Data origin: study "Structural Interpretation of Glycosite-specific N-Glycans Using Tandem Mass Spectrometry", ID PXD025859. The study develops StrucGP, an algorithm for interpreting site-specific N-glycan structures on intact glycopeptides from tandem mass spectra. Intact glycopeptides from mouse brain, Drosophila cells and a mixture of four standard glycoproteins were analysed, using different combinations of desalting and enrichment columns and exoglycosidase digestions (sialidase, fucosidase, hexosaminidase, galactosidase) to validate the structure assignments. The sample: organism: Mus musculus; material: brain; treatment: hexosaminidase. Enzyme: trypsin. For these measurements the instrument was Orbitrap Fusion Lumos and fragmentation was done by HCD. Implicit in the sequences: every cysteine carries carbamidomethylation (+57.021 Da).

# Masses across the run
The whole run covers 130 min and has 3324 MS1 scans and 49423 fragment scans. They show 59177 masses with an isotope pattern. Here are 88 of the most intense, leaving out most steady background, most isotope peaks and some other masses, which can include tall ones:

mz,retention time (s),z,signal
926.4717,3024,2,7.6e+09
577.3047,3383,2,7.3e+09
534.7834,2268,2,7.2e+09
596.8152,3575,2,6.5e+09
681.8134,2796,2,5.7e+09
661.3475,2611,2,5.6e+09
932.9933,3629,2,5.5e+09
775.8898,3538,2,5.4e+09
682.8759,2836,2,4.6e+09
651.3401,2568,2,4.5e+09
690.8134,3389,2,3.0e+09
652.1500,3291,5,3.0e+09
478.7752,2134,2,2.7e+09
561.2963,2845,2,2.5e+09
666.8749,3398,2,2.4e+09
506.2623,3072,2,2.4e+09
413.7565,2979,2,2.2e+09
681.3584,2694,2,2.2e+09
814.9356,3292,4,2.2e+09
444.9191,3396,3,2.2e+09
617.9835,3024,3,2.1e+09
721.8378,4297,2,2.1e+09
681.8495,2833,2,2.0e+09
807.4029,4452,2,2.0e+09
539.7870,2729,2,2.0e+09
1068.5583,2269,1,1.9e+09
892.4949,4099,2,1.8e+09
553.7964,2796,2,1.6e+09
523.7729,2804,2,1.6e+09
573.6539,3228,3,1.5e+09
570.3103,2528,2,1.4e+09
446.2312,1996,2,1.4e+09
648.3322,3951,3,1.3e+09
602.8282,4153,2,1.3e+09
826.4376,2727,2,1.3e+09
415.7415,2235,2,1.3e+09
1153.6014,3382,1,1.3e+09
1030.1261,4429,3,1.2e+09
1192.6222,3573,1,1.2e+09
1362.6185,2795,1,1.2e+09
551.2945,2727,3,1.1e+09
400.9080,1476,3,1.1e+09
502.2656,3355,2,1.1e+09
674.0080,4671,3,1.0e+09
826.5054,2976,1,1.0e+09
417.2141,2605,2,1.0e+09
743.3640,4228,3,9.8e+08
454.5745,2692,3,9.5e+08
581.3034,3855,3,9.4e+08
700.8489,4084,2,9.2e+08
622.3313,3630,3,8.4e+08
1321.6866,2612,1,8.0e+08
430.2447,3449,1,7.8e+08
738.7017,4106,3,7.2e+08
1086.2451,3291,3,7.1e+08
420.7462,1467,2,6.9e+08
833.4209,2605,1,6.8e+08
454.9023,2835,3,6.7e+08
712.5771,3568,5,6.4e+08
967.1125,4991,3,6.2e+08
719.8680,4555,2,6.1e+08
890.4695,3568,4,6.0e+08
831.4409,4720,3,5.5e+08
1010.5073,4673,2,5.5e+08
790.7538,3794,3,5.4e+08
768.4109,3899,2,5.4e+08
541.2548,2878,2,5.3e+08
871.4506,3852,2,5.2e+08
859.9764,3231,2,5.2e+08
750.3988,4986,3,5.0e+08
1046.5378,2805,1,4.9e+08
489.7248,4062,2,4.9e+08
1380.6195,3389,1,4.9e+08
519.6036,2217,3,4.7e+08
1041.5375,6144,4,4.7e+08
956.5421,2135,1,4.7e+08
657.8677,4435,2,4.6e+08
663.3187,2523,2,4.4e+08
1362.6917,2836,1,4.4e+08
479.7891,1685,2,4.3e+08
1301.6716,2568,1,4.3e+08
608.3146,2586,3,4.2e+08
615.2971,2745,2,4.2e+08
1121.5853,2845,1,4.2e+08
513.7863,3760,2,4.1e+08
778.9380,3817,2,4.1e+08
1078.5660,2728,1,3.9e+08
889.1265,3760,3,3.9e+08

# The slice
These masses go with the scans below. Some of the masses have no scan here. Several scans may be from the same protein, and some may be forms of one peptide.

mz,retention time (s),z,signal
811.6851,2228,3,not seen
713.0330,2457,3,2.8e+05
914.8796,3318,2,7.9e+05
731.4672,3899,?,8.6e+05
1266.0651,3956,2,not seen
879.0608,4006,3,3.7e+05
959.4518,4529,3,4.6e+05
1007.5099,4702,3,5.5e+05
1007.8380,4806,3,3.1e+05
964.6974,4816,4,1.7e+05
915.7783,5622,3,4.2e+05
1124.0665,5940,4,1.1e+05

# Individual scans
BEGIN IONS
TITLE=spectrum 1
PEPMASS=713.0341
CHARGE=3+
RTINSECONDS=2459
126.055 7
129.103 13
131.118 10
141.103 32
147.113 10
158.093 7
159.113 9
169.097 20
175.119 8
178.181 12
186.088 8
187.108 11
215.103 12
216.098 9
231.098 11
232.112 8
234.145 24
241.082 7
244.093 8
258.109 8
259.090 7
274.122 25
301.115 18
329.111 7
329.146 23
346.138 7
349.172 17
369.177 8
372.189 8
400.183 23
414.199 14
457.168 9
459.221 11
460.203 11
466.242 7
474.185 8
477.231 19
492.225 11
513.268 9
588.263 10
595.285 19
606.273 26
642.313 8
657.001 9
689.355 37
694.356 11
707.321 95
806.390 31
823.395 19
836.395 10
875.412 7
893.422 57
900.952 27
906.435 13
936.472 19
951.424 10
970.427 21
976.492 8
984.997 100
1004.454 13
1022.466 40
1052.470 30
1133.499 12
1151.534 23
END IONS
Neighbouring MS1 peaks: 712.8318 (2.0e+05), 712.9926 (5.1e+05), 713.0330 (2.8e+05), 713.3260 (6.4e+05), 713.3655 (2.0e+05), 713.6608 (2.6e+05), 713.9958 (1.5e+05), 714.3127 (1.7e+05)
Proposed sequence: APPAGGSGSSAAAAAAAGGTEVRPR
Estimated probability: 0.60
Marked peaks:
| m/z | ion |
|---|---|
| 141.103 | a2 |
| 158.093 | y1-17 |
| 169.097 | b2 |
| 175.119 | y1 |
| 186.088 | int AGG |
| 216.098 | int GGT |
| 595.285 | b8 |
| 657.001 | y23(3+) |
| 689.355 | y24(3+) |
| 900.952 | y21(2+) |
| 936.472 | y22(2+) |
| 976.492 | y23-17(2+) |
| 984.997 | y23(2+) |

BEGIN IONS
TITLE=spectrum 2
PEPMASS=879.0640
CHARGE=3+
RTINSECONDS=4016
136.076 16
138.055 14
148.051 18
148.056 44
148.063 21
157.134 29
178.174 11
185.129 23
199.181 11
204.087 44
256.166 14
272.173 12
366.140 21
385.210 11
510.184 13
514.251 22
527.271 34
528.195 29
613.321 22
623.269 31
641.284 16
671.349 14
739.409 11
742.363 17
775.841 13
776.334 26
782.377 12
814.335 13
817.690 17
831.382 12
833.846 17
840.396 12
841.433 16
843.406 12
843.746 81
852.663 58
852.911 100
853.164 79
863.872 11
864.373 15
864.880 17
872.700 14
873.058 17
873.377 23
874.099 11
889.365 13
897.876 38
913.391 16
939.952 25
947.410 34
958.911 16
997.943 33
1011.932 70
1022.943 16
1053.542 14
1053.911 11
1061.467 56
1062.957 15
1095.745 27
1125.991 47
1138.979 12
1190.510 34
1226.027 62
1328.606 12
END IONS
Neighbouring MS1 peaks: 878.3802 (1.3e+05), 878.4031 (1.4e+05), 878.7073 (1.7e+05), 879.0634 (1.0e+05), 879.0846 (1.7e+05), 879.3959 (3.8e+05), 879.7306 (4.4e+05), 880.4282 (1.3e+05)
Proposed sequence: ALAEEVEVQDGPN[+0.9840]DDGEMFMRPGK
Estimated probability: 0.35
Marked peaks:
| m/z | ion |
|---|---|
| 157.134 | a2 |
| 185.129 | b2 |
| 256.166 | b3 |
| 385.210 | b4 |
| 514.251 | b5 |
| 613.321 | b6 |
| 742.363 | b7 |
| 776.334 | y14(2+) |
| 817.690 | y22(3+) |
| 833.846 | y15(2+) |
| 841.433 | b8 |
| 873.058 | precursor-18(3+) |
| 889.365 | y16-17(2+) |
| 897.876 | y16(2+) |
| 947.410 | y17(2+) |
| 1011.932 | y18(2+) |
| 1061.467 | y19(2+) |
| 1125.991 | y20(2+) |
| 1190.510 | y21(2+) |
| 1226.027 | y22(2+) |

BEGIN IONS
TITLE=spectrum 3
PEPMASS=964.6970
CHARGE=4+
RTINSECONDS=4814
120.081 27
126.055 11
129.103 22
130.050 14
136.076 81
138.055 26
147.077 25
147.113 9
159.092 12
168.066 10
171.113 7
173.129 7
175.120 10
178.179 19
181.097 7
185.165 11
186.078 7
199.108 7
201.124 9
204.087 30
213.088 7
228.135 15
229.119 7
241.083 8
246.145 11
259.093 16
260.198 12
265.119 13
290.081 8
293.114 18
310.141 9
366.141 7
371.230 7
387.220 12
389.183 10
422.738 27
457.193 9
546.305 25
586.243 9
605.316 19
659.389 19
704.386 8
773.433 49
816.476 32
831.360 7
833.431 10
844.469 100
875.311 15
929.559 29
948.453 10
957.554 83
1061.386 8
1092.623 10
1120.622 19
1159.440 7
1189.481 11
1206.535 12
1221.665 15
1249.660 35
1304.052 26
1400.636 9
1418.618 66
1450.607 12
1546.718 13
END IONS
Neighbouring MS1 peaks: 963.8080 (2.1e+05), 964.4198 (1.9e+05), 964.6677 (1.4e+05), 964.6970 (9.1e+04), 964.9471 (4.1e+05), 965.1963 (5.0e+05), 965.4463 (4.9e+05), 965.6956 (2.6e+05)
Proposed sequence: RFEIINAIYEPTEEECEWKPDEEDEVSEELK
Estimated probability: 0.99
Marked peaks:
| m/z | ion |
|---|---|
| 120.081 | imm(F) |
| 129.103 | y1-18 |
| 136.076 | imm(Y) |
| 147.113 | y1 |
| 159.092 | imm(W) |
| 171.113 | int PT-28 |
| 181.097 | int PT-18 |
| 199.108 | int PT |
| 201.124 | int EV-28 |
| 213.088 | int PD |
| 228.135 | int IN |
| 229.119 | int EV |
| 241.083 | int EE-18 |
| 259.093 | int EE |
| 260.198 | y2 |
| 265.119 | int YE-28 |
| 290.081 | int EC |
| 293.114 | int YE |
| 371.230 | y3-18 |
| 387.220 | b6(2+) |
| 422.738 | b7(2+) |
| 457.193 | int EPTE |
| 546.305 | b4 |
| 605.316 | y5 |
| 659.389 | b5 |
| 704.386 | y6 |
| 773.433 | b6 |
| 816.476 | a7 |
| 833.431 | y7 |
| 844.469 | b7 |
| 929.559 | a8 |
| 948.453 | y8 |
| 957.554 | b8 |
| 1092.623 | a9 |
| 1120.622 | b9 |
| 1206.535 | y10 |
| 1221.665 | a10 |
| 1249.660 | b10 |
| 1304.052 | y21(2+) |
| 1418.618 | y12 |
| 1546.718 | y13 |

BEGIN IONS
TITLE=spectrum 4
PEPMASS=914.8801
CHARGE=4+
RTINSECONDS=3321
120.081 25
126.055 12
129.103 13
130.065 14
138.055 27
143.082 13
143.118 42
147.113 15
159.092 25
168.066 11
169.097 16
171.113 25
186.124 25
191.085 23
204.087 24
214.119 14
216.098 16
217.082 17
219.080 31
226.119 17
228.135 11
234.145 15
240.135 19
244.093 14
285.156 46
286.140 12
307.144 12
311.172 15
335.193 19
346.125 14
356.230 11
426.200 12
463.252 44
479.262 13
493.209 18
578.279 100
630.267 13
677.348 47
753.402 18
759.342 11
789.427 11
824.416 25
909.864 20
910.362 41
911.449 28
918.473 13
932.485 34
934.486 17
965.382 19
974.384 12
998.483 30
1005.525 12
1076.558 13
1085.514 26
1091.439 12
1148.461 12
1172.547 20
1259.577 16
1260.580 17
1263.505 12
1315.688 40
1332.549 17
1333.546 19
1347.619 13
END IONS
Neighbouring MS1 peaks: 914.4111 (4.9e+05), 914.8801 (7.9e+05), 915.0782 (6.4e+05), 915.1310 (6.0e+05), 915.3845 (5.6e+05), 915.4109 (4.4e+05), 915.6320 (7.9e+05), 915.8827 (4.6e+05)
Proposed sequence: AVNVSEESEWTENSFQGGQ[+0.9840]EDGGDDKETHGECK
Estimated probability: 0.45
Could also be: AVNVSEESEWTENSFQ[+0.9840]GGQEDGGDDKETHGECK (0.40)
Marked peaks (first sequence):
| m/z | ion |
|---|---|
| 120.081 | imm(F) |
| 129.103 | y1-18 |
| 143.118 | a2 |
| 147.113 | y1 |
| 159.092 | imm(W) |
| 171.113 | b2 |
| 244.093 | int GGQ[+0.9840] |
| 285.156 | b3 |
| 307.144 | y2 |
| 346.125 | int SEE |
| 493.209 | y4 |
| 630.267 | y5 |
| 910.362 | y17(2+) |
| 965.382 | y18-18(2+) |
| 974.384 | y18(2+) |
| 1091.439 | y20(2+) |
| 1148.461 | y21(2+) |
| 1263.505 | y23(2+) |
| 1332.549 | y12 |
| 1333.546 | y12 M+1 |

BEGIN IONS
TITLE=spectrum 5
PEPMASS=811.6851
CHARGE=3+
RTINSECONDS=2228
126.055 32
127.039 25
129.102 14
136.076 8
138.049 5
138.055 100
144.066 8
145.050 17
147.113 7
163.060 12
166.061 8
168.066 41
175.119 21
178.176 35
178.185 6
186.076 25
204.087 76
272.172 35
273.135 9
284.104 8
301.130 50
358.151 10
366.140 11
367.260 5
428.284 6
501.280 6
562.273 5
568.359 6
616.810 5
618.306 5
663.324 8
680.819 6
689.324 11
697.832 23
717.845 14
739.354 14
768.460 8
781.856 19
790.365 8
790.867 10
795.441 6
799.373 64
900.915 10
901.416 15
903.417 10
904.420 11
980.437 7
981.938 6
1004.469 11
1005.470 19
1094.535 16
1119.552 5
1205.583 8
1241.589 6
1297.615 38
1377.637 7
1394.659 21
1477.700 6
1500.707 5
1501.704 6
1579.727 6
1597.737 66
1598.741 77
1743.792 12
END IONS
Proposed sequence: YHGFLN[+1038.3751]TSYHR
Estimated probability: 0.90
Marked peaks:
| m/z | ion |
|---|---|
| 136.076 | imm(Y) |
| 138.055 | HexNAc fragment oxonium |
| 144.066 | HexNAc fragment oxonium |
| 168.066 | HexNAc-2H2O oxonium |
| 175.119 | y1 |
| 186.076 | HexNAc-H2O oxonium |
| 204.087 | HexNAc oxonium |
| 273.135 | a2 |
| 301.130 | b2 |
| 358.151 | b3 |
| 366.140 | HexHexNAc oxonium |
| 562.273 | y4 |
| 618.306 | b5 |
| 663.324 | y5 |
| 697.832 | Y0(2+) |
| 799.373 | Y1(2+) |
| 900.915 | Y2(2+) |
| 901.416 | Y2(2+) M+1 |
| 981.938 | Y3(2+) |
| 1094.535 | y9 |
| 1394.659 | Y0 |
| 1597.737 | Y1 |
| 1598.741 | Y1 M+1 |
| 1743.792 | Y1+Fuc |

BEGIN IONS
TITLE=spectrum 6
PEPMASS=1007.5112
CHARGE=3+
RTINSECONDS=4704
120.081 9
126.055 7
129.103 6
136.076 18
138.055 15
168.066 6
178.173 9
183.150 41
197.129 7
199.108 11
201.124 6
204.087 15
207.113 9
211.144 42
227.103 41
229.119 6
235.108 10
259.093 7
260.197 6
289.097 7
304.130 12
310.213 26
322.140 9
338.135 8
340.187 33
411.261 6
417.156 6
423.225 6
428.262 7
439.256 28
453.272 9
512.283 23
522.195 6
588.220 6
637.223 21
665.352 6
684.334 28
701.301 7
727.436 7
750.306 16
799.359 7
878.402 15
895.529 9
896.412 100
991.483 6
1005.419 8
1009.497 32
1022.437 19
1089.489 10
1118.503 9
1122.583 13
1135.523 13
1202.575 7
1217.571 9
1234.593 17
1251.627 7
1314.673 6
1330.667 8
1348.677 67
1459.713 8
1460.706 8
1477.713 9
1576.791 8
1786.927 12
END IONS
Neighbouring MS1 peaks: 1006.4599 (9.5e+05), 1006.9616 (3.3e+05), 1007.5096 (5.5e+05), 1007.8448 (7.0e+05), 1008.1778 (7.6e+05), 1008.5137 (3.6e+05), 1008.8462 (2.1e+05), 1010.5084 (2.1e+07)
Proposed sequence: YASICQQNGIVPIVEPEILPDGDHDLK
Estimated probability: 0.99
Marked peaks:
| m/z | ion |
|---|---|
| 129.103 | y1-18 |
| 136.076 | imm(Y) |
| 183.150 | int PI-28 |
| 197.129 | int VP |
| 199.108 | int EP-28 |
| 201.124 | int SI |
| 207.113 | a2 |
| 211.144 | int PI |
| 227.103 | int EP |
| 229.119 | int VE |
| 235.108 | b2 |
| 260.197 | y2 |
| 289.097 | int CQ |
| 304.130 | b3-18 |
| 310.213 | int IVP |
| 322.140 | b3 |
| 340.187 | int PEI |
| 417.156 | int CQQ |
| 439.256 | int PIVE |
| 453.272 | int PEIL |
| 512.283 | y4 |
| 522.195 | int PDGDH |
| 637.223 | int PDGDHD |
| 665.352 | int PIVEPE |
| 684.334 | y6 |
| 799.359 | y7 |
| 878.402 | y8-18 |
| 896.412 | y8 |
| 991.483 | y9-18 |
| 1005.419 | b9-17 |
| 1009.497 | y9 |
| 1022.437 | b9 |
| 1118.503 | b10-17 |
| 1122.583 | y10 |
| 1135.523 | b10 |
| 1217.571 | b11-17 |
| 1234.593 | b11 |
| 1251.627 | y11 |
| 1330.667 | y12-18 |
| 1348.677 | y12 |
| 1459.713 | y13-18 |
| 1460.706 | y13-17 |
| 1477.713 | y13 |
| 1576.791 | y14 |
| 1786.927 | y16 |

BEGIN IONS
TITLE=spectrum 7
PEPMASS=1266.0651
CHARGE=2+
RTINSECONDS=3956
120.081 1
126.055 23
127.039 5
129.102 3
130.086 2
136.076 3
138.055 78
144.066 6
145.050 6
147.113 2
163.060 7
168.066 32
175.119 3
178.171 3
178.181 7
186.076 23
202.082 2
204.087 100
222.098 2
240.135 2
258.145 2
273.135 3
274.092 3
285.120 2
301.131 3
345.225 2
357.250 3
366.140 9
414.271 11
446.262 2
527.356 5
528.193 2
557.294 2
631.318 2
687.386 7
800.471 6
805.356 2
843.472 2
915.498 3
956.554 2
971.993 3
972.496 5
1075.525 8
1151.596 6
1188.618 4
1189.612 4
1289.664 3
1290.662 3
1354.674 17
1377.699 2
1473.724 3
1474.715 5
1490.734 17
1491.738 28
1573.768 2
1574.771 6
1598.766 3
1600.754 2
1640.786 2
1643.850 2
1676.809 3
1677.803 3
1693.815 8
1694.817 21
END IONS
Proposed sequence: NSTLCDLCIGPLK carrying about 1038 Da of N-glycan of unsettled composition, taking the precursor as the M+2 isotope peak
Estimated probability: 0.90
Marked peaks:
| m/z | ion |
|---|---|
| 129.102 | y1-18 |
| 130.086 | y1-17 |
| 138.055 | HexNAc fragment oxonium |
| 144.066 | HexNAc fragment oxonium |
| 147.113 | y1 |
| 168.066 | HexNAc-2H2O oxonium |
| 186.076 | HexNAc-H2O oxonium |
| 202.082 | b2 |
| 204.087 | HexNAc oxonium |
| 285.120 | b3-18 |
| 357.250 | y3 |
| 366.140 | HexHexNAc oxonium |
| 414.271 | y4 |
| 527.356 | y5 |
| 528.193 | Hex2HexNAc oxonium |
| 687.386 | y6 |
| 800.471 | y7 |
| 915.498 | y8 |
| 1075.525 | y9 |
| 1188.618 | y10 |
| 1189.612 | y10 M+1 |
| 1289.664 | y11 |
| 1290.662 | y11 M+1 |
| 1490.734 | Y0 |
| 1491.738 | Y0 M+1 |
| 1693.815 | Y1 |

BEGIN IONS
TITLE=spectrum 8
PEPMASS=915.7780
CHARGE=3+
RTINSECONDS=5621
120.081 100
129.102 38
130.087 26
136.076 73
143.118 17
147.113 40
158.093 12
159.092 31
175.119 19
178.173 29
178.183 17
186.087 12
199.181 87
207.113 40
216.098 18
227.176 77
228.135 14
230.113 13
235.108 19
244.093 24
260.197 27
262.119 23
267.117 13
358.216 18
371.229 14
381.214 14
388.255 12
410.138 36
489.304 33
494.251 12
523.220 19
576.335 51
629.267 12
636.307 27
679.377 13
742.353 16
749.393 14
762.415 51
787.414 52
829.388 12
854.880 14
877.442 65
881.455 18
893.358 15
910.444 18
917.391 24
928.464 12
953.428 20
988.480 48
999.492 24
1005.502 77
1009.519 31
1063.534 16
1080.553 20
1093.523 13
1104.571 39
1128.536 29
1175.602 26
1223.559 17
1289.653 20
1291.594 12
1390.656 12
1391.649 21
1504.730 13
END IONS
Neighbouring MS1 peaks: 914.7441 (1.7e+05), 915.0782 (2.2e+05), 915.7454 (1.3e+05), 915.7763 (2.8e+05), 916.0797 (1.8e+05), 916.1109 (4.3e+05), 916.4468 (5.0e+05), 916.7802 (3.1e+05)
Proposed sequence: ILMYDITNEESFNAVQDWSTQIK
Estimated probability: 0.99
Marked peaks:
| m/z | ion |
|---|---|
| 120.081 | imm(F) |
| 129.102 | y1-18 |
| 130.087 | y1-17 |
| 136.076 | imm(Y) |
| 147.113 | y1 |
| 158.093 | int NA-28 |
| 159.092 | imm(W) |
| 186.087 | int NA |
| 199.181 | a2 |
| 207.113 | int SF-28 |
| 216.098 | int TN |
| 227.176 | b2 |
| 228.135 | int VQ |
| 230.113 | int TQ |
| 235.108 | int SF |
| 244.093 | int NE |
| 260.197 | y2 |
| 262.119 | int FN |
| 358.216 | b3 |
| 371.229 | y3-17 |
| 388.255 | y3 |
| 410.138 | int MYD |
| 489.304 | y4 |
| 494.251 | y8-18(2+) |
| 523.220 | int LMYD |
| 576.335 | y5 |
| 636.307 | b5 |
| 749.393 | b6 |
| 762.415 | y6 |
| 877.442 | y7 |
| 988.480 | y8-17 |
| 1005.502 | y8 |
| 1093.523 | b9 |
| 1104.571 | y9 |
| 1175.602 | y10 |
| 1289.653 | y11 |
| 1291.594 | b11-18 |

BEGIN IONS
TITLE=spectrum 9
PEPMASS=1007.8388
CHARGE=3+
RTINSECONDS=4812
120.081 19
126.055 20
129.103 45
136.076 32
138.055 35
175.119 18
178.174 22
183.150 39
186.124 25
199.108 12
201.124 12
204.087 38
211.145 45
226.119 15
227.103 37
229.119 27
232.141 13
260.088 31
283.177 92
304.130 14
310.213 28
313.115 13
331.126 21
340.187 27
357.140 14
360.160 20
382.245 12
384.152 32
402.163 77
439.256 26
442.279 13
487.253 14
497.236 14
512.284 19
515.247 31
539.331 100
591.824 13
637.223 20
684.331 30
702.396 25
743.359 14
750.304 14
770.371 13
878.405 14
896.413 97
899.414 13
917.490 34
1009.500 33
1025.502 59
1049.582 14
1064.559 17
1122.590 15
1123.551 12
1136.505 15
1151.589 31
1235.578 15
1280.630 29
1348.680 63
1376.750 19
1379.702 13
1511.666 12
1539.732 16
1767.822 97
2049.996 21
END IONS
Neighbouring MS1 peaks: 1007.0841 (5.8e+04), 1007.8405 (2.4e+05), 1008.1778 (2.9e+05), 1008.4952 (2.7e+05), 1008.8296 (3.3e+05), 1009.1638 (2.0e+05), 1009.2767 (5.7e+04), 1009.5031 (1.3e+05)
Relative to scan 6, this peptide measures about 0.98 Da heavier. The peaks in common include scan 6's y4, y6, y8, y9, y10 and y12. Moved by the same mass: scan 6's b10 to 1136.505, b11 to 1235.578.
Proposed sequence: YASICQQN[+0.9840]GIVPIVEPEILPDGDHDLK
Estimated probability: 0.70
Could also be: YASICQ[+0.9840]QNGIVPIVEPEILPDGDHDLK (0.10); YASICQQ[+0.9840]NGIVPIVEPEILPDGDHDLK (0.10)
Marked peaks (first sequence):
| m/z | ion |
|---|---|
| 129.103 | y1-18 |
| 136.076 | imm(Y) |
| 304.130 | b3-18 |
| 512.284 | y4 |
| 684.331 | y6 |
| 878.405 | y8-18 |
| 896.413 | y8 |
| 1009.500 | y9 |
| 1122.590 | y10 |
| 1136.505 | b10 |
| 1235.578 | b11 |
| 1348.680 | y12 |

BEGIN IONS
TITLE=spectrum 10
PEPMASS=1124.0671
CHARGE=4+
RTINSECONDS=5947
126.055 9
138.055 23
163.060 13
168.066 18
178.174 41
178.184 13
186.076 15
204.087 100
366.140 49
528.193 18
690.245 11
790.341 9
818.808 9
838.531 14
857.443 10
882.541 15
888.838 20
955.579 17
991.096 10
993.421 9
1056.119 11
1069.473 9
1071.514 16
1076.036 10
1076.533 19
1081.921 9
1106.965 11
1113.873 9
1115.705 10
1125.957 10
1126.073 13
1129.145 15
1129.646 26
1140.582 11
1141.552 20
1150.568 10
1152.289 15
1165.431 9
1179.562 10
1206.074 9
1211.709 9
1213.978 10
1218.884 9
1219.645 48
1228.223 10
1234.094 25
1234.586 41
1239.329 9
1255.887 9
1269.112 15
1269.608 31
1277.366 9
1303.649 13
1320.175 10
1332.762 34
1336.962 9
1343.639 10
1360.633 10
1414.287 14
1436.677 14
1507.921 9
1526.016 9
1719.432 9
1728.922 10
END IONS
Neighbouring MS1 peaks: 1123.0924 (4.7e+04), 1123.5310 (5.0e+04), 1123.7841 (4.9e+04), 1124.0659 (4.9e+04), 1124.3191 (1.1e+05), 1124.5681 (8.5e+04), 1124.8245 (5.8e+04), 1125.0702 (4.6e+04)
Proposed sequence: not identified

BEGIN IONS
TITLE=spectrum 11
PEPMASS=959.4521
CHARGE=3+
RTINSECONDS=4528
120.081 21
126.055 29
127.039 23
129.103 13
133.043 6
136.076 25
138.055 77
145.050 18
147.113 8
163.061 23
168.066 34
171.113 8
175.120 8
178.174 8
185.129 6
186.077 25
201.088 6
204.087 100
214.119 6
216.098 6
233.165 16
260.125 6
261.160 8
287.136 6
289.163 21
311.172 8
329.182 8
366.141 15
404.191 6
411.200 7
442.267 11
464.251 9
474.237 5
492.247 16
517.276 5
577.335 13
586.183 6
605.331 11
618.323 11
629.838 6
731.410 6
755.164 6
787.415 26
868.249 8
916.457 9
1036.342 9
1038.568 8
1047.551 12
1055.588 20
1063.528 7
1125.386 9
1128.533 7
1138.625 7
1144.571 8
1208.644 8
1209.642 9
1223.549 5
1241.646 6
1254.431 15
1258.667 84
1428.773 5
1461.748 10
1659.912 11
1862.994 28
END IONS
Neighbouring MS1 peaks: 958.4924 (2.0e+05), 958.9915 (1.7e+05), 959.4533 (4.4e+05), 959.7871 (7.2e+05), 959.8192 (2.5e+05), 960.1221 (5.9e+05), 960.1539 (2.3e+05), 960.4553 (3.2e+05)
Proposed sequence: LAYSGIPLN[+1216.4229]LTLDNR
Estimated probability: 0.90
Marked peaks:
| m/z | ion |
|---|---|
| 136.076 | imm(Y) |
| 138.055 | HexNAc fragment oxonium |
| 168.066 | HexNAc-2H2O oxonium |
| 171.113 | int GI |
| 175.120 | y1 |
| 185.129 | b2 |
| 186.077 | HexNAc-H2O oxonium |
| 204.087 | HexNAc oxonium |
| 289.163 | y2 |
| 311.172 | int NLT-18 |
| 329.182 | int NLT |
| 366.141 | HexHexNAc oxonium |
| 404.191 | y3 |
| 442.267 | int LNLT |
| 464.251 | a5 |
| 474.237 | b5-18 |
| 492.247 | b5 |
| 517.276 | y4 |
| 577.335 | a6 |
| 605.331 | b6 |
| 618.323 | y5 |
| 731.410 | y6 |
| 1038.568 | y9-17 |
| 1055.588 | y9 |
| 1659.912 | Y0 |
| 1862.994 | Y1 |

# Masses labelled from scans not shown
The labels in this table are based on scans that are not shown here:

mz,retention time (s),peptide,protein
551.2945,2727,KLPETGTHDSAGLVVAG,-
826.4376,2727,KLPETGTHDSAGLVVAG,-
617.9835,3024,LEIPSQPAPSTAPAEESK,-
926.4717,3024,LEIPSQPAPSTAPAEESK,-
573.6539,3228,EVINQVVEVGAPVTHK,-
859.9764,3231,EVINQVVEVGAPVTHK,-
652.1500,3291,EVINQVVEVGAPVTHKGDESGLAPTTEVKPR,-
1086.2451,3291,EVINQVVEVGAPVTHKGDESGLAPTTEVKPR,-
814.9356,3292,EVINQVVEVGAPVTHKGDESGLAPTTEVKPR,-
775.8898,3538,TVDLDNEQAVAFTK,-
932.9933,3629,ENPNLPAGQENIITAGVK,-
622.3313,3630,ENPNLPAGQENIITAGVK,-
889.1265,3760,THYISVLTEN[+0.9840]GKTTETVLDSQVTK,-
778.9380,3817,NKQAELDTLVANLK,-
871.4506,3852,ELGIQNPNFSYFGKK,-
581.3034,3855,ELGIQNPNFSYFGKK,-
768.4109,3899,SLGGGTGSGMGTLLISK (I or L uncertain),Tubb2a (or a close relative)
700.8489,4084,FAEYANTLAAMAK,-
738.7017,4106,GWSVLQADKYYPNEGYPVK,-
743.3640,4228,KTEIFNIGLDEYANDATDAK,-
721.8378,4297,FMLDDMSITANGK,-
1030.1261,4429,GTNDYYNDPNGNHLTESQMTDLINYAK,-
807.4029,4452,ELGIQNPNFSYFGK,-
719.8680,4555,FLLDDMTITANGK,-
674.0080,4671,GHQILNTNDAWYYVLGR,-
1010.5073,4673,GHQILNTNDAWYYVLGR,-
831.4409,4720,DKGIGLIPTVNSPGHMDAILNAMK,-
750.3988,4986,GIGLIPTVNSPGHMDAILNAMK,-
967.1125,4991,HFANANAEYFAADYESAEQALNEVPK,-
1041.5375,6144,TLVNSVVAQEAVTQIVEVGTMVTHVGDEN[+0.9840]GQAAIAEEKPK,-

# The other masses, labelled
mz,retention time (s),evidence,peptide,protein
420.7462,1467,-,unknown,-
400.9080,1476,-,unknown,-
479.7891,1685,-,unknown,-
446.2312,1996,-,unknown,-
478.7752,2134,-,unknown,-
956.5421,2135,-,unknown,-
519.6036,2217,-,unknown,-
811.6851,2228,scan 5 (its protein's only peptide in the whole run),YHGFLN[+1038.3751]TSYHR,Acp2 (rests on one peptide)
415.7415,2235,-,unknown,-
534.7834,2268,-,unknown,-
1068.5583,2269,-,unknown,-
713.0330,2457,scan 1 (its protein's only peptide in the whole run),APPAGGSGSSAAAAAAAGGTEVRPR (uncertain),"Adcy5, if the peptide is right (rests on one peptide)"
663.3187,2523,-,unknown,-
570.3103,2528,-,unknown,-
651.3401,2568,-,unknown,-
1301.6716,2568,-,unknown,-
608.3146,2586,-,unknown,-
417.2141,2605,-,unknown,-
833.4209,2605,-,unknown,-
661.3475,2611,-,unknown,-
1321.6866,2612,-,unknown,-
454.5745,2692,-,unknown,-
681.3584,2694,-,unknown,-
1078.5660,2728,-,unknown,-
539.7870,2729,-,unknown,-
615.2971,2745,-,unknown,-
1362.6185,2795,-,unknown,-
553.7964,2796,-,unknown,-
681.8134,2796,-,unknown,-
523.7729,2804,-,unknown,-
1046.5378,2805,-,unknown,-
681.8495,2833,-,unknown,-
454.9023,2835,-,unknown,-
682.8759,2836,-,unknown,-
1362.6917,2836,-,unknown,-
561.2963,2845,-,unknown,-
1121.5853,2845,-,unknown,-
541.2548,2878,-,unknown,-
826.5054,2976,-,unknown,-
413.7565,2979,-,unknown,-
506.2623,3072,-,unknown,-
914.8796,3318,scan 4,AVNVSEESEWTENSFQGGQ[+0.9840]EDGGDDKETHGECK (site uncertain),Ppm1e
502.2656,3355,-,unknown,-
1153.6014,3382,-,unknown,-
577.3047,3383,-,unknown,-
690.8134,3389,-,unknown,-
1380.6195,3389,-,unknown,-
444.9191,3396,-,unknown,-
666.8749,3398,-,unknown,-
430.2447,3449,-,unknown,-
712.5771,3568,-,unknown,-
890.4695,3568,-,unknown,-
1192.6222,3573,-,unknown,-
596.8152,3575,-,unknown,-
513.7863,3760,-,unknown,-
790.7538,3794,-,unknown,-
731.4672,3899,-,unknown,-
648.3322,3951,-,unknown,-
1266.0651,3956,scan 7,"NSTLCDLCIGPLK plus an N-glycan near 1038 Da; its composition is open, taking the precursor as the M+2 isotope peak",Tf
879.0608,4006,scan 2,ALAEEVEVQDGPN[+0.9840]DDGEMFMRPGK (only a guess),"Cyc1, if the peptide is right"
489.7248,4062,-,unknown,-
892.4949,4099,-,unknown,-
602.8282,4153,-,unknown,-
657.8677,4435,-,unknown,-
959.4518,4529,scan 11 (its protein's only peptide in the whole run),LAYSGIPLN[+1216.4229]LTLDNR,Gabrb3 (rests on one peptide)
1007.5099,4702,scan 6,YASICQQNGIVPIVEPEILPDGDHDLK,Aldoa (or a close relative)
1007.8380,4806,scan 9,YASICQQN[+0.9840]GIVPIVEPEILPDGDHDLK (site uncertain),Aldoa (or a close relative)
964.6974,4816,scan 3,RFEIINAIYEPTEEECEWKPDEEDEVSEELK,Nap1l1
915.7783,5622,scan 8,ILMYDITNEESFNAVQDWSTQIK,Rab3c (or a close relative)
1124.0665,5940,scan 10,unknown,-